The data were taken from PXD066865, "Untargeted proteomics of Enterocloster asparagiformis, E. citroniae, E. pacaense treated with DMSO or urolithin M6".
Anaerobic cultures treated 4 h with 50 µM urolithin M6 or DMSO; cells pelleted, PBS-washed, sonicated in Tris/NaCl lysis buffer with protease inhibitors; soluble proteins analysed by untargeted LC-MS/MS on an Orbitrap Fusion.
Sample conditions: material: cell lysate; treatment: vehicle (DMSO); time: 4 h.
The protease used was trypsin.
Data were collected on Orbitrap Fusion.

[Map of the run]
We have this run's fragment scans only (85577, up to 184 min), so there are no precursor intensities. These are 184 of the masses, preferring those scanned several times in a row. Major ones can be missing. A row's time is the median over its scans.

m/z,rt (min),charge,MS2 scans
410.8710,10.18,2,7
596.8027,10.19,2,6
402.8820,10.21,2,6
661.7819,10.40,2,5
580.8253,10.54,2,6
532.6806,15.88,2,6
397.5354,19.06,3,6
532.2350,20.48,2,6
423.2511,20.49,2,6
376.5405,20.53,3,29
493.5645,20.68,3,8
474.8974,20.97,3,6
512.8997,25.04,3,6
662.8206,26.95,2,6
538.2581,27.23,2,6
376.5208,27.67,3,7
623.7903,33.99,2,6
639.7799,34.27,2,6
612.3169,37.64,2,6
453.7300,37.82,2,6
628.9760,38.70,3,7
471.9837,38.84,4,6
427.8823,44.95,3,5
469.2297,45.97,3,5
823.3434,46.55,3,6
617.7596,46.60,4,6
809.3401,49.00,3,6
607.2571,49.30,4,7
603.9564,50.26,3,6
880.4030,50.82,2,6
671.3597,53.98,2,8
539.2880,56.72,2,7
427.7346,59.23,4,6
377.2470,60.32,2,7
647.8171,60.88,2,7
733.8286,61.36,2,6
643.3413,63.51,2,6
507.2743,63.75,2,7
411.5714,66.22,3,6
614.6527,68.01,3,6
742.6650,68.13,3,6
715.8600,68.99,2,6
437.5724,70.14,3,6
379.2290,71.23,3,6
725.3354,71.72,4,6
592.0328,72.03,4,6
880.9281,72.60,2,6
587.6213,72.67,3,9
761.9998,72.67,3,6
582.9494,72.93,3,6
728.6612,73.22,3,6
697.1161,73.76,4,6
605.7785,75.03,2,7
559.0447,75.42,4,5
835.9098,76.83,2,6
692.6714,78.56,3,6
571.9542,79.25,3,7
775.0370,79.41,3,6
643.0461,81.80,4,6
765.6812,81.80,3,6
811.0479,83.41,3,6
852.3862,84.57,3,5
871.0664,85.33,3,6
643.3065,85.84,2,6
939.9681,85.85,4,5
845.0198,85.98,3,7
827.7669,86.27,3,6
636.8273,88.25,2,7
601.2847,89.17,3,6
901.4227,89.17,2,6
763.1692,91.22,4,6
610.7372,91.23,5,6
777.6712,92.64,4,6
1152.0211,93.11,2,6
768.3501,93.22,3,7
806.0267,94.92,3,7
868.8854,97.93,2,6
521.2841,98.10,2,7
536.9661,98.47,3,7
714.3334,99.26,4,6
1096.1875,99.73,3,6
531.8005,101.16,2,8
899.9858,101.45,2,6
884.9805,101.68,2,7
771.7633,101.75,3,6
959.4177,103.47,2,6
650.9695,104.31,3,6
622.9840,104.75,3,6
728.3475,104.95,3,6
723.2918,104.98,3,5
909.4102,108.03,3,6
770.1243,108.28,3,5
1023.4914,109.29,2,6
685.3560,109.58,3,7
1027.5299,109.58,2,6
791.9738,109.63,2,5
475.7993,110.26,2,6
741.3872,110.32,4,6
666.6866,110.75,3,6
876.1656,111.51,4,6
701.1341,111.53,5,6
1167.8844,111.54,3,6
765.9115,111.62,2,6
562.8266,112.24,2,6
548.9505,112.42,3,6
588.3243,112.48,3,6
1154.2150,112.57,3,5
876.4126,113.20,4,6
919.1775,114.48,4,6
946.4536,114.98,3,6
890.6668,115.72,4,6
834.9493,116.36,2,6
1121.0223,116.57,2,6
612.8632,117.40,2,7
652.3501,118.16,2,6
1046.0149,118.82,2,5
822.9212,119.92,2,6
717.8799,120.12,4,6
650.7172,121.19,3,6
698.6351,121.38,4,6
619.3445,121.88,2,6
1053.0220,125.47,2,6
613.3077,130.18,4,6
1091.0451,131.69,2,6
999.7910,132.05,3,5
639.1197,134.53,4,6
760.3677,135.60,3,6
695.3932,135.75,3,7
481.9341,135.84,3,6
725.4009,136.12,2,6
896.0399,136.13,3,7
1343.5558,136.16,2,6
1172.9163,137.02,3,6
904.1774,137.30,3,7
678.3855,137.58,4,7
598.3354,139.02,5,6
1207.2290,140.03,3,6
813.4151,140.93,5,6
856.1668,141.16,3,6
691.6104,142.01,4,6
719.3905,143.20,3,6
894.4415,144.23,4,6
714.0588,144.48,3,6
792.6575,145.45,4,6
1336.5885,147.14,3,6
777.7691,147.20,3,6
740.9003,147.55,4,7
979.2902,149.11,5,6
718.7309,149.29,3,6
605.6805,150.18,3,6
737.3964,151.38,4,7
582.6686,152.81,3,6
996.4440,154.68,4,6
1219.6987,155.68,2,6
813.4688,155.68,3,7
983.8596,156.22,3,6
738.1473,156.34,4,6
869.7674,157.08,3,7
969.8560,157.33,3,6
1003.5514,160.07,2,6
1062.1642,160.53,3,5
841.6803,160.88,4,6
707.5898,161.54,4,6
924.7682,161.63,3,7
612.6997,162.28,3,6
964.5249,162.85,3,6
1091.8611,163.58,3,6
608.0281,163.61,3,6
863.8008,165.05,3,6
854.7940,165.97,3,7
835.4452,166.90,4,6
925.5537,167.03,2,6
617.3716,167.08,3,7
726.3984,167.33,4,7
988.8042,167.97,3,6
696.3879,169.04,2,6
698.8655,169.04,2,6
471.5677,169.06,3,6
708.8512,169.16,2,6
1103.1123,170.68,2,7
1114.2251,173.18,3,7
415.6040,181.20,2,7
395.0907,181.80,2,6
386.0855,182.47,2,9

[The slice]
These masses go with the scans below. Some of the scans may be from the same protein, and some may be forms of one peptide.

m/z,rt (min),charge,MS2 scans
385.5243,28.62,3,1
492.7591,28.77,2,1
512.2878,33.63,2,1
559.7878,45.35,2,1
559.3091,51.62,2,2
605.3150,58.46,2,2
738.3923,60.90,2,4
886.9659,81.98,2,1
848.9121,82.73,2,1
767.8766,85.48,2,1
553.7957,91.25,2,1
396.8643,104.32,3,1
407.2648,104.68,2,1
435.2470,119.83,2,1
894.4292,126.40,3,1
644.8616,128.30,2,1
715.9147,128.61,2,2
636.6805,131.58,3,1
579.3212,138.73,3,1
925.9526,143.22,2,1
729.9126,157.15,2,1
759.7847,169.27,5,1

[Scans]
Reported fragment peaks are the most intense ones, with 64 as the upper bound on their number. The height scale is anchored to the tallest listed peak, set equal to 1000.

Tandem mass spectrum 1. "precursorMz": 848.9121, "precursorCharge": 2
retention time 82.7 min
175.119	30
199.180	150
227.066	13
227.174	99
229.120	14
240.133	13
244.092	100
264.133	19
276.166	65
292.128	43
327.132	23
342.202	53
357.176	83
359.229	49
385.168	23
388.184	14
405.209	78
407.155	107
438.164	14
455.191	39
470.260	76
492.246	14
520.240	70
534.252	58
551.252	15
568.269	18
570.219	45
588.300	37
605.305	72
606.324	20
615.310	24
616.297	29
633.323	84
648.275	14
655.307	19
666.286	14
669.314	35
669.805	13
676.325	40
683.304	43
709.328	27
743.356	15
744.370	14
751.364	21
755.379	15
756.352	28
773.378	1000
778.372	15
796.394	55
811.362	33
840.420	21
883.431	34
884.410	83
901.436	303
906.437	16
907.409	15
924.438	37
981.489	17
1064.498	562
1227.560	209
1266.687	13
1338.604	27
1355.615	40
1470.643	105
Suggested sequence: ILDQYYQPAAEETR
Match confidence: 99%
Source protein: V-type ATP synthase beta chain (atpB, A0A3E2V3E9, Enterocloster citroniae)
Interpreted peaks: [(175.119, "y1"), (199.180, "a2"), (227.174, "b2"), (229.120, "int LD"), (240.133, "int PAA"), (244.092, "int DQ"), (264.133, "int QY-CO"), (276.166, "y2"), (292.128, "int QY"), (327.132, "int YY"), (342.202, "b3"), (357.176, "int LDQ"), (388.184, "y3-NH3"), (405.209, "y3"), (407.155, "int DQY"), (455.191, "int QYY"), (470.260, "b4"), (520.240, "int LDQY"), (534.252, "y4"), (570.219, "int DQYY"), (615.310, "b5-H2O"), (616.297, "b5-NH3"), (633.323, "b5"), (669.314, "y11-H2O++"), (669.805, "y11-NH3++"), (676.325, "y6"), (756.352, "y7-NH3"), (773.378, "y7"), (778.372, "b6-H2O"), (883.431, "y8-H2O"), (884.410, "y8-NH3"), (901.436, "y8"), (906.437, "b7-H2O"), (924.438, "b7"), (1064.498, "y9"), (1227.560, "y10"), (1338.604, "y11-NH3"), (1355.615, "y11"), (1470.643, "y12")]

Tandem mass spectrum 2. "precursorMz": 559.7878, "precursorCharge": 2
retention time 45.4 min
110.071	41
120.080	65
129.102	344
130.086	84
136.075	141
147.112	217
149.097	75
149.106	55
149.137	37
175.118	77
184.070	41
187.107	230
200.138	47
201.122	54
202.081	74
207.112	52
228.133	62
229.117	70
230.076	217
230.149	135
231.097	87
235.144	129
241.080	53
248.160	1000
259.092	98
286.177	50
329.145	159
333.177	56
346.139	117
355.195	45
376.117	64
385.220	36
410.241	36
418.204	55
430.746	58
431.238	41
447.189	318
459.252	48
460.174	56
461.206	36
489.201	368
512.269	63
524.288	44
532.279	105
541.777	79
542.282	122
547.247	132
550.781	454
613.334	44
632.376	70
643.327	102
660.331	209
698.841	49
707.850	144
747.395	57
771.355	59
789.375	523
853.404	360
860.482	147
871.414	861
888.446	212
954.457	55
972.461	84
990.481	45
Suggested sequence: EELDRIDTK
Match confidence: 98%
Source protein: V-type ATP synthase beta chain (atpB, A0A3E2V3E9, Enterocloster citroniae)
Interpreted peaks: [(129.102, "y1-H2O"), (130.086, "y1-NH3"), (147.112, "y1"), (201.122, "int LD-CO"), (229.117, "int LD"), (230.149, "y2-H2O"), (231.097, "a2"), (241.080, "b2-H2O"), (248.160, "y2"), (259.092, "b2"), (385.220, "int LDR"), (430.746, "y7++"), (550.781, "p-H2O++"), (632.376, "y5"), (747.395, "y6"), (853.404, "b7-H2O"), (860.482, "y7"), (871.414, "b7"), (954.457, "b8-H2O"), (972.461, "b8")]

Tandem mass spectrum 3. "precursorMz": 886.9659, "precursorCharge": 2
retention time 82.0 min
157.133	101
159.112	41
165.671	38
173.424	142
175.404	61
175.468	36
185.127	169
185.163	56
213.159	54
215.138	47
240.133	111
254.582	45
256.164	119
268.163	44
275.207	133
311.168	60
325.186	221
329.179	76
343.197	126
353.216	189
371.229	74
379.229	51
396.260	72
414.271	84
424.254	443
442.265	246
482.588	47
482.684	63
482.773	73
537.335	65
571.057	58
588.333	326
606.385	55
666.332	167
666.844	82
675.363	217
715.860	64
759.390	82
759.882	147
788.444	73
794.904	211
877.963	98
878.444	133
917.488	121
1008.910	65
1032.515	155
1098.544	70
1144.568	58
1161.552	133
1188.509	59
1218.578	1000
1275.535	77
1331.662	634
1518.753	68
Suggested sequence: ALASVIGEDELSPTDKK
Match confidence: 99%
Source protein: V-type ATP synthase beta chain (atpB, A0A3E2V3E9, Enterocloster citroniae)
Interpreted peaks: [(157.133, "a2"), (185.127, "b2"), (185.163, "int VI-CO"), (213.159, "int VI"), (256.164, "b3"), (275.207, "y2"), (325.186, "b4-H2O"), (343.197, "b4"), (371.229, "int LASV"), (414.271, "a5"), (424.254, "b5-H2O"), (442.265, "b5"), (537.335, "b6-H2O"), (588.333, "y5"), (666.332, "y12++"), (675.363, "y6"), (759.390, "y14++"), (788.444, "y7"), (794.904, "y15++"), (877.963, "p-H2O++"), (878.444, "p-NH3++"), (917.488, "y8"), (1032.515, "y9"), (1161.552, "y10"), (1218.578, "y11"), (1331.662, "y12")]

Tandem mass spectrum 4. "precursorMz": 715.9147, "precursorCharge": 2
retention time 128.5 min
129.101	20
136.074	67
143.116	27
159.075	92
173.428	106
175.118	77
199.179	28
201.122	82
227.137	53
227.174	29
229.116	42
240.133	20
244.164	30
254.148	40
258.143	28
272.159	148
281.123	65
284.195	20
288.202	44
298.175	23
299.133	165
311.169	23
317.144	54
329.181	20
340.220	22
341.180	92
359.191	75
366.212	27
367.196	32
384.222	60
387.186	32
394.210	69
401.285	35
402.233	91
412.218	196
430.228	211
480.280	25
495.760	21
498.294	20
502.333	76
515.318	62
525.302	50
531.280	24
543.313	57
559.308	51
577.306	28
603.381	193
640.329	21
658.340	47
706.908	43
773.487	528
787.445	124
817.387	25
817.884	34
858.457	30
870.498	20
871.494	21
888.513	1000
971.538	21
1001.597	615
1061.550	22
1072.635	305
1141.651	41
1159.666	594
Suggested sequence: TGISAIDGLTTLIR
Match confidence: 99%
Source protein: V-type ATP synthase beta chain (atpB, A0A3E2V3E9, Enterocloster citroniae)
Interpreted peaks: [(159.075, "b2"), (175.118, "y1"), (199.179, "int LI-CO"), (201.122, "int IS"), (227.174, "int LI"), (229.116, "int ID"), (240.133, "int GIS-H2O"), (244.164, "a3"), (254.148, "b3-H2O"), (258.143, "int GIS"), (272.159, "b3"), (288.202, "y2"), (329.181, "int GISA"), (341.180, "b4-H2O"), (359.191, "b4"), (387.186, "int SAID"), (401.285, "y3"), (402.233, "a5"), (412.218, "b5-H2O"), (430.228, "b5"), (502.333, "y4"), (515.318, "a6"), (525.302, "b6-H2O"), (543.313, "b6"), (603.381, "y5"), (640.329, "b7-H2O"), (658.340, "b7"), (706.908, "p-H2O++"), (773.487, "y7"), (870.498, "y8-H2O"), (871.494, "y8-NH3"), (888.513, "y8"), (1001.597, "y9"), (1072.635, "y10"), (1141.651, "y11-H2O"), (1159.666, "y11")]
Probably mixed in: LYRPFNAQALIDAIPDTVK [z=3] - y5 559.308, y8 858.457, y9 971.538, b9 1061.550

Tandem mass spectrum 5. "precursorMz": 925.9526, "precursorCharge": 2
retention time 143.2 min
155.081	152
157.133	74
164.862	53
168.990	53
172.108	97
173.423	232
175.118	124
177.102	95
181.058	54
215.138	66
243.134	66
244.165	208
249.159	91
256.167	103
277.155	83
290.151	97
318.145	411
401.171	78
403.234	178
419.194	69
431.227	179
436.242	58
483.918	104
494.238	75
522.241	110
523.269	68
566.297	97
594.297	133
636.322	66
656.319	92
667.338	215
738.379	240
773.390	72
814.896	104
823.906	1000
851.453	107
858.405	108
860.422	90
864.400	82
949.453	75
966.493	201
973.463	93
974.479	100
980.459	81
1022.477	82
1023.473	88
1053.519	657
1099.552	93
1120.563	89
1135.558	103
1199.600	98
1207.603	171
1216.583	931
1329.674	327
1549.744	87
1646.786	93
Suggested sequence: GFPGYLYSDLASLYER
Match confidence: 50%
Other contenders: GFPGYLYSDLASIYER (prob. 50%)
The I/L forms fit the peaks equally well.
Source protein: V-type ATP synthase beta chain (atpB, A0A3E2V3E9, Enterocloster citroniae)
Interpreted peaks (best match): [(155.081, "int PG"), (175.118, "y1"), (177.102, "a2"), (249.159, "int YL-CO"), (277.155, "int YL"), (318.145, "int PGY"), (431.227, "int PGYL"), (494.238, "a5"), (522.241, "b5"), (667.338, "y5"), (738.379, "y6"), (814.896, "y14-H2O++"), (823.906, "y14++"), (851.453, "y7"), (949.453, "y8-NH3"), (966.493, "y8"), (1053.519, "y9"), (1216.583, "y10"), (1329.674, "y11"), (1549.744, "y13"), (1646.786, "y14")]

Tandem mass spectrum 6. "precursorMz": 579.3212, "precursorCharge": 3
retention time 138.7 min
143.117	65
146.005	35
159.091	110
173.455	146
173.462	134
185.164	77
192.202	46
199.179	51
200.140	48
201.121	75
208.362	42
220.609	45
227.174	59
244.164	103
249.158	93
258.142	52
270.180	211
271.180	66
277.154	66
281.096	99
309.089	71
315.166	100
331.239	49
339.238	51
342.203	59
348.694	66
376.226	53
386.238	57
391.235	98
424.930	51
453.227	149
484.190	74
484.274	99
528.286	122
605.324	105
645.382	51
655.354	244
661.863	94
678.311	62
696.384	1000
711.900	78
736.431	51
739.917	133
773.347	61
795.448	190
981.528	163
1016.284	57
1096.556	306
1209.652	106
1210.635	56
Suggested sequence: SGIGVILDWVPAHFPK
Match confidence: 99%
Source protein: 1,4-alpha-glucan branching enzyme GlgB (glgB, A0ABV2FWY4, Enterocloster citroniae)
Interpreted peaks: [(159.091, "imm. W"), (199.179, "int IL-CO"), (227.174, "int IL"), (244.164, "y2"), (258.142, "b3"), (270.180, "int IGV"), (315.166, "b4"), (342.203, "int ILD"), (348.694, "y6++"), (391.235, "y3"), (453.227, "int PAHF"), (528.286, "y4"), (605.324, "y10++"), (661.863, "y11++"), (696.384, "y6"), (739.917, "y13++"), (795.448, "y7"), (981.528, "y8"), (1096.556, "y9"), (1209.652, "y10")]

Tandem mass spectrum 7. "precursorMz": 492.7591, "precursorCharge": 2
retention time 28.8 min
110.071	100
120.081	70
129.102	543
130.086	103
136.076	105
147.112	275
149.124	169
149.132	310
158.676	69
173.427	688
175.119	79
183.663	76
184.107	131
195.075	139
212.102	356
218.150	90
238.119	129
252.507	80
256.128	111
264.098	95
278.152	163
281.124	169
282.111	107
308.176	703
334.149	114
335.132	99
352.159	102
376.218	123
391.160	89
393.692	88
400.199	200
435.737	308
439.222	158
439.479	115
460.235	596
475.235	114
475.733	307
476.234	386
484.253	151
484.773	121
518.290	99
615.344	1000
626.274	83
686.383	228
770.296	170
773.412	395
Suggested sequence: NPSAPAASAAK
Match confidence: 99%
Source protein: 1,4-alpha-glucan branching enzyme GlgB (glgB, A0ABV2FWY4, Enterocloster citroniae)
Interpreted peaks: [(129.102, "y1-H2O"), (130.086, "y1-NH3"), (147.112, "y1"), (184.107, "a2"), (195.075, "b2-NH3"), (212.102, "b2"), (218.150, "y2"), (238.119, "int PSA-H2O"), (256.128, "int PSA"), (281.124, "b3-H2O"), (282.111, "b3-NH3"), (308.176, "y7++"), (352.159, "b4-H2O"), (376.218, "y4"), (435.737, "y10++"), (518.290, "y6"), (615.344, "y7"), (686.383, "y8"), (773.412, "y9")]

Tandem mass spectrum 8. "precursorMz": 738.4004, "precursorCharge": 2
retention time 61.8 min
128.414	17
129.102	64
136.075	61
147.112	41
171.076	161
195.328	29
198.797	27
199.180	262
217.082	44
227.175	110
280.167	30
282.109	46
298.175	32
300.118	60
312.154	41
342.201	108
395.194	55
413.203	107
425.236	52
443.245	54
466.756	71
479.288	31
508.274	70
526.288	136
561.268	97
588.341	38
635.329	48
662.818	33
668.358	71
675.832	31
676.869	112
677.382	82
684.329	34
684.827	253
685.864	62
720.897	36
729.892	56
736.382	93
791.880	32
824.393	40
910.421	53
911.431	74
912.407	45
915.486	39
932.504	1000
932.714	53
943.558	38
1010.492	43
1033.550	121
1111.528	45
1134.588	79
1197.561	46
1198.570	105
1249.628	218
Suggested sequence: IIDTTPVTGQTTTK
Match confidence: 99%
Source protein: ATP-binding cassette domain-containing protein (ABID13_004908, A0AA41FK45, Enterocloster citroniae)
Interpreted peaks: [(129.102, "y1-H2O"), (147.112, "y1"), (199.180, "a2"), (217.082, "int DT"), (227.175, "b2"), (280.167, "int TPV-H2O"), (298.175, "int TPV"), (342.201, "b3"), (425.236, "b4-H2O"), (443.245, "b4"), (466.756, "y9++"), (508.274, "y10-H2O++"), (526.288, "b5-H2O"), (635.329, "y6"), (729.892, "p-NH3++"), (736.382, "y7"), (915.486, "y9-NH3"), (932.504, "y9"), (1033.550, "y10"), (1134.588, "y11"), (1249.628, "y12")]

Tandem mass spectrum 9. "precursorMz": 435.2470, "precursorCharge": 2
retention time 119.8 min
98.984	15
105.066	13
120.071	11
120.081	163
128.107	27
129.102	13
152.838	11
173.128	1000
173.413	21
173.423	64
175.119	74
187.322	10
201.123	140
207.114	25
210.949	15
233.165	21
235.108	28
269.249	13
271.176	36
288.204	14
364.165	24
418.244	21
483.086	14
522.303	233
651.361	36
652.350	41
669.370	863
Suggested sequence: SIFSFLR
Match confidence: 75%
Other contenders: SIFSFIR (prob. 15%)
The I/L forms fit the peaks equally well.
Source protein: 1,4-alpha-glucan branching enzyme GlgB (glgB, A0ABV2FWY4, Enterocloster citroniae)
Interpreted peaks (best match): [(120.081, "imm. F"), (173.128, "a2"), (175.119, "y1"), (201.123, "b2"), (207.114, "int FS-CO"), (235.108, "int FS"), (271.176, "y2-NH3"), (288.204, "y2"), (418.244, "y3-NH3"), (522.303, "y4"), (651.361, "y5-H2O"), (652.350, "y5-NH3"), (669.370, "y5")]

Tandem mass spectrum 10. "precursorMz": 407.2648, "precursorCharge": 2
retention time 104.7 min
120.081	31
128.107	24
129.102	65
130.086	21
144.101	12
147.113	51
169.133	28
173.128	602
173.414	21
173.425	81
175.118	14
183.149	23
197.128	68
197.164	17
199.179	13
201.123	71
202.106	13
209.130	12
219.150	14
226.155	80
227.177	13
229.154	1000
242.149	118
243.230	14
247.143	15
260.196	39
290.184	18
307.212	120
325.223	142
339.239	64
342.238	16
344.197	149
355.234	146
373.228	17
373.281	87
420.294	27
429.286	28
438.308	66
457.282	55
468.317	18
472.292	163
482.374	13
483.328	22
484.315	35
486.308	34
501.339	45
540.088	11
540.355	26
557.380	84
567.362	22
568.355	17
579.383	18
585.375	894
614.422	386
Suggested sequence: KPVFLPL
Match confidence: 90%
Source protein: Histidinol-phosphatase (CLOSTASPAR_02112, C0CYN5, [Clostridium] asparagiforme)
Interpreted peaks: [(120.081, "imm. F"), (169.133, "int PV-CO"), (197.128, "int PV"), (209.130, "b2-NH3"), (219.150, "int VF-CO"), (226.155, "b2"), (229.154, "y2"), (247.143, "int VF"), (307.212, "b3-H2O"), (325.223, "b3"), (342.238, "y3"), (344.197, "int PVF"), (457.282, "int PVFL"), (472.292, "b4"), (557.380, "a5"), (567.362, "b5-H2O"), (568.355, "b5-NH3"), (585.375, "b5")]

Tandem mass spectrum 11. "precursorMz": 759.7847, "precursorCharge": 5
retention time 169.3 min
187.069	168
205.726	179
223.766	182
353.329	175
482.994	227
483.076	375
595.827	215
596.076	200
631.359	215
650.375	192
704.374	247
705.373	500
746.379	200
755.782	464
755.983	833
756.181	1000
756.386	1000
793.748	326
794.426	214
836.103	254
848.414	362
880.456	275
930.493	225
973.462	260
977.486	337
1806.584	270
Suggested sequence: unassigned

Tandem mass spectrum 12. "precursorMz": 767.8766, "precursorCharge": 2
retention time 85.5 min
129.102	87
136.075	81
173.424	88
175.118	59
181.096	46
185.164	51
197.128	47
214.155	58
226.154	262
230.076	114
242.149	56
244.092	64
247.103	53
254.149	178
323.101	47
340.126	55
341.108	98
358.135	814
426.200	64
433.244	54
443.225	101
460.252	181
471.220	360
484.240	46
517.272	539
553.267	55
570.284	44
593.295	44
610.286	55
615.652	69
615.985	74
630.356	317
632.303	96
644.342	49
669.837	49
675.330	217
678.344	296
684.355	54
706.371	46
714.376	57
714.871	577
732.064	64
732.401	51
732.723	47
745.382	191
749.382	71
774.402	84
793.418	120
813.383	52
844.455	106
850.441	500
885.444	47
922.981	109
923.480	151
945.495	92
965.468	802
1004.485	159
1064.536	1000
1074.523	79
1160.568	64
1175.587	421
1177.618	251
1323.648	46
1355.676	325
Suggested sequence: NDQIVDGYLGPSTR
Match confidence: 99%
Source protein: Peptidoglycan hydrolase-like protein with peptidoglycan-binding domain (ABID13_002158, A0AA41K5I5, Enterocloster citroniae)
Interpreted peaks: [(136.075, "imm. Y"), (175.118, "y1"), (214.155, "int QI-CO"), (230.076, "b2"), (242.149, "int QI"), (244.092, "int DQ"), (340.126, "b3-H2O"), (341.108, "b3-NH3"), (358.135, "b3"), (443.225, "y4-NH3"), (460.252, "y4"), (471.220, "b4"), (517.272, "y5"), (570.284, "b5"), (630.356, "y6"), (644.342, "y12-H2O++"), (793.418, "y7"), (850.441, "y8"), (965.468, "y9"), (1064.536, "y10"), (1177.618, "y11")]

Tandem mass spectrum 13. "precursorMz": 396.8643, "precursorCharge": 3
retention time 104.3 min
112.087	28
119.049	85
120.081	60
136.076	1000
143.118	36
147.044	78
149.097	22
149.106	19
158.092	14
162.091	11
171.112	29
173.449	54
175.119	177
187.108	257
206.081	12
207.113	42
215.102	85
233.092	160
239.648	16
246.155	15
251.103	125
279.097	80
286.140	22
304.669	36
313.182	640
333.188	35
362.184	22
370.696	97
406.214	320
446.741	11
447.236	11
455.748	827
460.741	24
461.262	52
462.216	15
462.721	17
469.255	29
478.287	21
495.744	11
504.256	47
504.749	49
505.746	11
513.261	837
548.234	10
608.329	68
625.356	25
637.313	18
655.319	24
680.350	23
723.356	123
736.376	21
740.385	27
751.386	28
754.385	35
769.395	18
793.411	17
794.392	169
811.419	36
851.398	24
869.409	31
Suggested sequence: YDVADFFRR
Match confidence: 99%
Source protein: V-type ATP synthase beta chain (atpB, A0A3E2V3E9, Enterocloster citroniae)
Interpreted peaks: [(112.087, "imm. R-NH3"), (120.081, "imm. F"), (136.076, "imm. Y"), (143.118, "int VA-CO"), (158.092, "y1-NH3"), (171.112, "int VA"), (175.119, "y1"), (187.108, "int DV-CO"), (215.102, "int DV"), (239.648, "y3++"), (251.103, "a2"), (279.097, "b2"), (286.140, "int DVA"), (304.669, "y4-NH3++"), (313.182, "y4++"), (362.184, "y5-NH3++"), (370.696, "y5++"), (406.214, "y6++"), (446.741, "y7-H2O++"), (447.236, "y7-NH3++"), (455.748, "y7++"), (461.262, "y3-NH3"), (478.287, "y3"), (504.256, "y8-H2O++"), (504.749, "y8-NH3++"), (513.261, "y8++"), (608.329, "y4-NH3"), (625.356, "y4"), (723.356, "y5-NH3"), (740.385, "y5"), (793.411, "y6-H2O"), (794.392, "y6-NH3"), (811.419, "y6")]

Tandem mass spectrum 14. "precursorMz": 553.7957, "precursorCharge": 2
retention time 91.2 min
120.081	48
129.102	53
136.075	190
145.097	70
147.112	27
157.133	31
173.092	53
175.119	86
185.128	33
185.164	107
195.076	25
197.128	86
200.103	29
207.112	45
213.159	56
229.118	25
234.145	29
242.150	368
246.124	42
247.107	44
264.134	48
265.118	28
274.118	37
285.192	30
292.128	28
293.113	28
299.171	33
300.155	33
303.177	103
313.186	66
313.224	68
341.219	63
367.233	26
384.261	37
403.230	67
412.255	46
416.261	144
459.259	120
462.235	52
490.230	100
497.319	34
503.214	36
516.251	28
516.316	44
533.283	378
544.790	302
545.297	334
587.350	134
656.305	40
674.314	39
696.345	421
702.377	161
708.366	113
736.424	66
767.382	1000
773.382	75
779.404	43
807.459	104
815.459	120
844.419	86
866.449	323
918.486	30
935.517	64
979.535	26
Suggested sequence: QYLDALVER
Match confidence: 99%
Source protein: Histidinol-phosphatase (CLOSTASPAR_02112, C0CYN5, [Clostridium] asparagiforme)
Interpreted peaks: [(136.075, "imm. Y"), (175.119, "y1"), (264.134, "a2"), (274.118, "b2-H2O"), (292.128, "b2"), (403.230, "y3"), (503.214, "b4-NH3"), (516.316, "y4"), (544.790, "p-H2O++"), (545.297, "p-H2O++ isotope"), (587.350, "y5"), (702.377, "y6"), (815.459, "y7")]
Probably mixed in: GALVAYPNFR [z=2] - b3 242.150, b4 341.219, b5 412.255, y4 533.283, y5 696.345, y6 767.382, y7 866.449, y8 979.535

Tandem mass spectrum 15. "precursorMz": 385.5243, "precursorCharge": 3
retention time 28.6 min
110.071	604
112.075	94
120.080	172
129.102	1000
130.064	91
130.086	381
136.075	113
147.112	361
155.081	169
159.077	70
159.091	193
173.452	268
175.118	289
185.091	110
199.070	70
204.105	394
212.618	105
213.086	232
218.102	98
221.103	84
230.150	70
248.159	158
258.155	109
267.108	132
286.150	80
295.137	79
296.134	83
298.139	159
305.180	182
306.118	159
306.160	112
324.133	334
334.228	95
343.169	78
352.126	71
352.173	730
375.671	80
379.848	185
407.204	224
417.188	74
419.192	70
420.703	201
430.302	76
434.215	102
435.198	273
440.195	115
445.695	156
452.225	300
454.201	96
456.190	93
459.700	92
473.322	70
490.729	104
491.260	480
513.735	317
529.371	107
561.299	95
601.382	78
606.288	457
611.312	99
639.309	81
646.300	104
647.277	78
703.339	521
Suggested sequence: KGEHPDWGTK
Match confidence: 99%
Source protein: 1,4-alpha-glucan branching enzyme GlgB (glgB, A0ABV2FWY4, Enterocloster citroniae)
Interpreted peaks: [(110.071, "imm. H"), (129.102, "y1-H2O"), (130.086, "y1-NH3"), (147.112, "y1"), (159.077, "int GT"), (159.091, "imm. W"), (185.091, "int PD-CO"), (213.086, "int PD"), (218.102, "b4-NH3++"), (230.150, "y2-H2O"), (248.159, "y2"), (267.108, "int EH"), (295.137, "y5-NH3++"), (298.139, "b3-NH3"), (305.180, "y3"), (343.169, "y6-H2O++"), (352.173, "y6++"), (379.848, "p-NH3+++"), (420.703, "y7++"), (434.215, "b4-H2O"), (435.198, "b4-NH3"), (445.695, "b8-NH3++"), (452.225, "b4"), (454.201, "b8++"), (456.190, "int PDWG"), (491.260, "y4"), (513.735, "y9++"), (606.288, "y5"), (646.300, "b6-H2O"), (647.277, "b6-NH3"), (703.339, "y6")]

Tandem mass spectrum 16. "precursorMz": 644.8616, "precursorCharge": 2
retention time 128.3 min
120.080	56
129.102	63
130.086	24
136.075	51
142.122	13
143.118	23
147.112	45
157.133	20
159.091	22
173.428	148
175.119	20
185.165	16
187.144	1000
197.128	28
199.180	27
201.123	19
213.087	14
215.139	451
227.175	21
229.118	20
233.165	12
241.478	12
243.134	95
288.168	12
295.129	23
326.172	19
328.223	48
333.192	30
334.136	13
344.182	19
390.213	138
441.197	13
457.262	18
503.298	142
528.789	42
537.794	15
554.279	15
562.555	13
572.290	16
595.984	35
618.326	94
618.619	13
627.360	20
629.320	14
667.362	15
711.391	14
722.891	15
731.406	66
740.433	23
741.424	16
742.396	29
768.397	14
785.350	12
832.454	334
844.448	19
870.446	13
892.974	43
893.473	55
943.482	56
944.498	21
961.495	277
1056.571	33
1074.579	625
Suggested sequence: TILETLDIGWK
Match confidence: 99%
Source protein: V-type ATP synthase beta chain (atpB, A0A3E2V3E9, Enterocloster citroniae)
Interpreted peaks: [(129.102, "y1-H2O"), (130.086, "y1-NH3"), (147.112, "y1"), (159.091, "imm. W"), (187.144, "a2"), (197.128, "b2-H2O"), (199.180, "int IL-CO"), (201.123, "int LD-CO"), (215.139, "b2"), (227.175, "int IL"), (229.118, "int LD"), (243.134, "int LE"), (326.172, "int LET-H2O"), (328.223, "b3"), (333.192, "y2"), (344.182, "int LET"), (390.213, "y3"), (457.262, "b4"), (503.298, "y4"), (528.789, "y9-H2O++"), (537.794, "y9++"), (618.326, "y5"), (731.406, "y6"), (832.454, "y7"), (943.482, "y8-H2O"), (961.495, "y8"), (1056.571, "y9-H2O"), (1074.579, "y9")]

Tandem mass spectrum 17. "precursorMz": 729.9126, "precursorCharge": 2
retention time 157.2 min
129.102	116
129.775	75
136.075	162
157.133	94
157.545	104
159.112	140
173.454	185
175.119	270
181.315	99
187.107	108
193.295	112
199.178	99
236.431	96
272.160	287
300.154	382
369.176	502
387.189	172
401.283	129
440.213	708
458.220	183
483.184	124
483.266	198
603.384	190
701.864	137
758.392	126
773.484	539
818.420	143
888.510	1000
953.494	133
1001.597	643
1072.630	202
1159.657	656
Compared with scan 4, the neutral mass is about 28.00 Da heavier. The peaks in common include scan 4's y1, y3, y5, y7, y8, y9, y10 and y11. Moved by the same mass: that scan's b3 to 300.154, b4 to 387.189, b5 to 458.220.
Suggested sequence: (fo)-TGISAIDGLTTLIR
Match confidence: 85%
Source protein: V-type ATP synthase beta chain (atpB, A0A3E2V3E9, Enterocloster citroniae)
Interpreted peaks: [(175.119, "y1"), (272.160, "a3"), (300.154, "b3"), (369.176, "b4-H2O"), (387.189, "b4"), (401.283, "y3"), (440.213, "b5-H2O"), (458.220, "b5"), (603.384, "y5"), (773.484, "y7"), (888.510, "y8"), (1001.597, "y9"), (1072.630, "y10"), (1159.657, "y11")]

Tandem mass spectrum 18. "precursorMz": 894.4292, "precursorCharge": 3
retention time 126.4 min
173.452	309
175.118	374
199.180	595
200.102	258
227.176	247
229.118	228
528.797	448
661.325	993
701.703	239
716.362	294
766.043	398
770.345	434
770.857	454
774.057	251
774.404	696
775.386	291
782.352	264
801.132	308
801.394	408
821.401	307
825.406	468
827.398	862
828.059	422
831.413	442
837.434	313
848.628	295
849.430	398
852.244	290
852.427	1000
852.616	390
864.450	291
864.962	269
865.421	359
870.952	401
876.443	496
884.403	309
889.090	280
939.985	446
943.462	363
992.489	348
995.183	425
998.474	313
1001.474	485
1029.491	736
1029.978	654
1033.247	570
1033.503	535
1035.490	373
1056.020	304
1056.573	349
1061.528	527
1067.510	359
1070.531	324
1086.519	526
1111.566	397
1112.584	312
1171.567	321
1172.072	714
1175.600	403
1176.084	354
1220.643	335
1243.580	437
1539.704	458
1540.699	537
Suggested sequence: no reliable match

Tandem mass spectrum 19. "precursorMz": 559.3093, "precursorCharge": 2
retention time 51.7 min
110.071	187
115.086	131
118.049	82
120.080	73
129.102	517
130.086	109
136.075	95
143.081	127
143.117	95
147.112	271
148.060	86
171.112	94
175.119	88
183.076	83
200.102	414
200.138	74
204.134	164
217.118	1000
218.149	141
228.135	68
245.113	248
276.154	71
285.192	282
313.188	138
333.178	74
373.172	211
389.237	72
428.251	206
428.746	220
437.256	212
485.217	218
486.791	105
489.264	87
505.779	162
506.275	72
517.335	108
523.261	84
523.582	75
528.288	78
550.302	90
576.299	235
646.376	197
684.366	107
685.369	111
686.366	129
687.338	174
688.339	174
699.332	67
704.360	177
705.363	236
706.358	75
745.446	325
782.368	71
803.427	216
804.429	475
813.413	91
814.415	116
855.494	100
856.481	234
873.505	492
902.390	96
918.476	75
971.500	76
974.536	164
Suggested sequence: unassigned
Seems to contain ions of: AAGLVQSGVDAK [z=2] - b2 143.081, y1 147.112, b3 200.102, y2 218.149, b4 313.188, y3 333.178, y5 489.264, y6 576.299, b8 684.366, y7 704.360, y8 803.427

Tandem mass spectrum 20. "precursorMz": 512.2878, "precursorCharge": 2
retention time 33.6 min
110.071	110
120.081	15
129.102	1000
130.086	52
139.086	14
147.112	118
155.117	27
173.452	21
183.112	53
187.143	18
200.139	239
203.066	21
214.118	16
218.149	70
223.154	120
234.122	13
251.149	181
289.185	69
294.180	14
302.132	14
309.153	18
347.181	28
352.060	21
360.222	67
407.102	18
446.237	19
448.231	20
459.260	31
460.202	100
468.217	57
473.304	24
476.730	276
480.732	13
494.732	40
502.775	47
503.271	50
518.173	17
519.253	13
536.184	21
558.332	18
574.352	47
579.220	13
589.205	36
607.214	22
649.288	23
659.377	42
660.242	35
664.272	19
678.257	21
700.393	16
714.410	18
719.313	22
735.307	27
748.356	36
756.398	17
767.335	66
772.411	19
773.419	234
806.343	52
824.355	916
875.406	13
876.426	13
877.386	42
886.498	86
Suggested sequence: HLNTVVQGR
Match confidence: 99%
Source protein: 1,4-alpha-glucan branching enzyme GlgB (glgB, A0ABV2FWY4, Enterocloster citroniae)
Interpreted peaks: [(110.071, "imm. H"), (223.154, "a2"), (251.149, "b2"), (347.181, "b3-H2O"), (448.231, "b4-H2O"), (459.260, "y4"), (503.271, "p-H2O++"), (558.332, "y5"), (659.377, "y6"), (756.398, "y7-NH3"), (773.419, "y7"), (886.498, "y8")]

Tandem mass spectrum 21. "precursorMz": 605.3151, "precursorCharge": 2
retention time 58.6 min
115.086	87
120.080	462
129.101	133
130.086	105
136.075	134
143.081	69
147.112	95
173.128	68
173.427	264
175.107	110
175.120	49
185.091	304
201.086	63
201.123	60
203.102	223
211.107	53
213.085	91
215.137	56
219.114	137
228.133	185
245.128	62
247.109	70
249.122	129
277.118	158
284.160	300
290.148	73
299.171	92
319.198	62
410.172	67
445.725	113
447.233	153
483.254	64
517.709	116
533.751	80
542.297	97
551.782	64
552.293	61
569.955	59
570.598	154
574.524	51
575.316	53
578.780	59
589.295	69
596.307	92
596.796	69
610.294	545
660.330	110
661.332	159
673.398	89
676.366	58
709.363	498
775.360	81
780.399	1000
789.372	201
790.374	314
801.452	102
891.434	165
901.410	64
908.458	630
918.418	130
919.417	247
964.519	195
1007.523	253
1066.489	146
Suggested sequence: TTVQAVYNSAR
Match confidence: 99%
Source protein: DNA-binding protein (UPF0251 family) (ABID13_003981, A0A3E2VK21, Enterocloster citroniae)
Interpreted peaks: [(136.075, "imm. Y"), (173.128, "int TV-CO"), (175.107, "a2"), (175.120, "y1"), (185.091, "b2-H2O"), (201.123, "int TV"), (203.102, "b2"), (228.133, "int VQ"), (284.160, "b3-H2O"), (299.171, "int VQA"), (445.725, "y8-H2O++"), (447.233, "y4"), (483.254, "b5-H2O"), (596.307, "p-H2O++"), (596.796, "p-NH3++"), (610.294, "y5"), (709.363, "y6"), (780.399, "y7"), (891.434, "y8-NH3"), (908.458, "y8"), (1007.523, "y9")]

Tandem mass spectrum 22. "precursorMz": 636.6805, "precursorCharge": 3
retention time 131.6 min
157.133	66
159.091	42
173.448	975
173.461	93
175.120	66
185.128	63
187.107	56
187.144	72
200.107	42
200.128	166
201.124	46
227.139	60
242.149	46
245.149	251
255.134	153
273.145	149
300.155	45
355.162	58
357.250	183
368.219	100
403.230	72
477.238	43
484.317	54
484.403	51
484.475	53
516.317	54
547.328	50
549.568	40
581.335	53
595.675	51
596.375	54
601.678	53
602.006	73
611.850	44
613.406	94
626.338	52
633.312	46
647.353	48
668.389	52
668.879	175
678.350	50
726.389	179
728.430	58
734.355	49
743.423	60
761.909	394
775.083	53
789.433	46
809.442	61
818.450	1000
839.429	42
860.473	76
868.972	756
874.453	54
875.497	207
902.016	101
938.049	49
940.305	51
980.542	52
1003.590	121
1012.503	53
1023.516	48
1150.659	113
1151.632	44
Suggested sequence: unassigned

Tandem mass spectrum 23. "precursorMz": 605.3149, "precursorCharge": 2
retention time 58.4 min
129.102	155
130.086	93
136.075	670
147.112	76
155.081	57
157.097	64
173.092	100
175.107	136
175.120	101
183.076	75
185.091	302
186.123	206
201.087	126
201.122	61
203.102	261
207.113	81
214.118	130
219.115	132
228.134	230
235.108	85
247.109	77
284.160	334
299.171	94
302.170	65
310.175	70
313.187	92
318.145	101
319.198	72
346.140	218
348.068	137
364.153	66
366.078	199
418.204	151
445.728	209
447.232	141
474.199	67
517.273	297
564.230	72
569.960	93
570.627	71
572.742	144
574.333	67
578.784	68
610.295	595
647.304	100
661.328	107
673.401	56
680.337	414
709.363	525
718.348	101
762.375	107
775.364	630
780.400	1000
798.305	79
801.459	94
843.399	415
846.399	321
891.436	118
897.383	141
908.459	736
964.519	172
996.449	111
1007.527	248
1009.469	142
The same precursor as scan 21 and at about the same time. Shared peaks include scan 21's b2, y1, y4, y5, y6, y7, y8 and y9.
Suggested sequence: TTVQAVYNSAR
Match confidence: 99%
Source protein: DNA-binding protein (UPF0251 family) (ABID13_003981, A0A3E2VK21, Enterocloster citroniae)
Interpreted peaks: [(136.075, "imm. Y"), (175.107, "a2"), (175.120, "y1"), (185.091, "b2-H2O"), (201.122, "int TV"), (203.102, "b2"), (228.134, "int VQ"), (284.160, "b3-H2O"), (299.171, "int VQA"), (302.170, "b3"), (445.728, "y8-H2O++"), (447.232, "y4"), (610.295, "y5"), (709.363, "y6"), (780.400, "y7"), (891.436, "y8-NH3"), (908.459, "y8"), (1007.527, "y9")]

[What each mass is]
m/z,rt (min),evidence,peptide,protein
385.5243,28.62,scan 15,KGEHPDWGTK,glgB
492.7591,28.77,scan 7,NPSAPAASAAK,glgB
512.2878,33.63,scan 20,HLNTVVQGR,glgB
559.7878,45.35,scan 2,EELDRIDTK,atpB
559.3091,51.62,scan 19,unknown,-
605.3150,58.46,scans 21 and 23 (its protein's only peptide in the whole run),TTVQAVYNSAR,DNA-binding protein (UPF0251 family) (A0A3E2VK21) (rests on one peptide)
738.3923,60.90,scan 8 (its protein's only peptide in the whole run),IIDTTPVTGQTTTK,ATP-binding cassette domain-containing protein (A0AA41FK45) (rests on one peptide)
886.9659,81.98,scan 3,ALASVIGEDELSPTDKK,atpB
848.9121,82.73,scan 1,ILDQYYQPAAEETR,atpB
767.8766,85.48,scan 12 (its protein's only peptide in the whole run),NDQIVDGYLGPSTR,Peptidoglycan hydrolase-like protein with peptidoglycan-binding domain (A0AA41K5I5) (rests on one peptide)
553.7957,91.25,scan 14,QYLDALVER,Histidinol-phosphatase (C0CYN5)
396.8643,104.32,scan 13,YDVADFFRR,atpB
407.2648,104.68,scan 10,KPVFLPL,Histidinol-phosphatase (C0CYN5)
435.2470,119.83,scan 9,SIFSFLR (I or L uncertain),glgB
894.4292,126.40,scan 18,unknown,-
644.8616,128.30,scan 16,TILETLDIGWK,atpB
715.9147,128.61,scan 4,TGISAIDGLTTLIR,atpB
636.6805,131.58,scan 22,unknown,-
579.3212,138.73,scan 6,SGIGVILDWVPAHFPK,glgB
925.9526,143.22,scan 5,GFPGYLYSDLASLYER (I or L uncertain),atpB
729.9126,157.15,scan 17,(fo)-TGISAIDGLTTLIR,atpB
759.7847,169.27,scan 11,unknown,-

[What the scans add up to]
- Scans 1, 2, 3, 4, 5, 13, 16 and 17: 7 peptides of V-type ATP synthase beta chain (atpB, A0A3E2V3E9, Enterocloster citroniae). These scans cover residues 130-143, 189-197, 273-288, 385-401, 423-433 and 441-463 of its 463 residues.
- Scans 6, 7, 9, 15 and 20: 5 peptides of 1,4-alpha-glucan branching enzyme GlgB (glgB, A0ABV2FWY4, Enterocloster citroniae). These scans cover residues 12-22, 261-276, 297-306, 374-382 and 568-574 of its 654 residues.
- Scans 10 and 14: 2 peptides of Histidinol-phosphatase (CLOSTASPAR_02112, C0CYN5, [Clostridium] asparagiforme). These scans cover residues 89-97 and 262-268 of its 268 residues.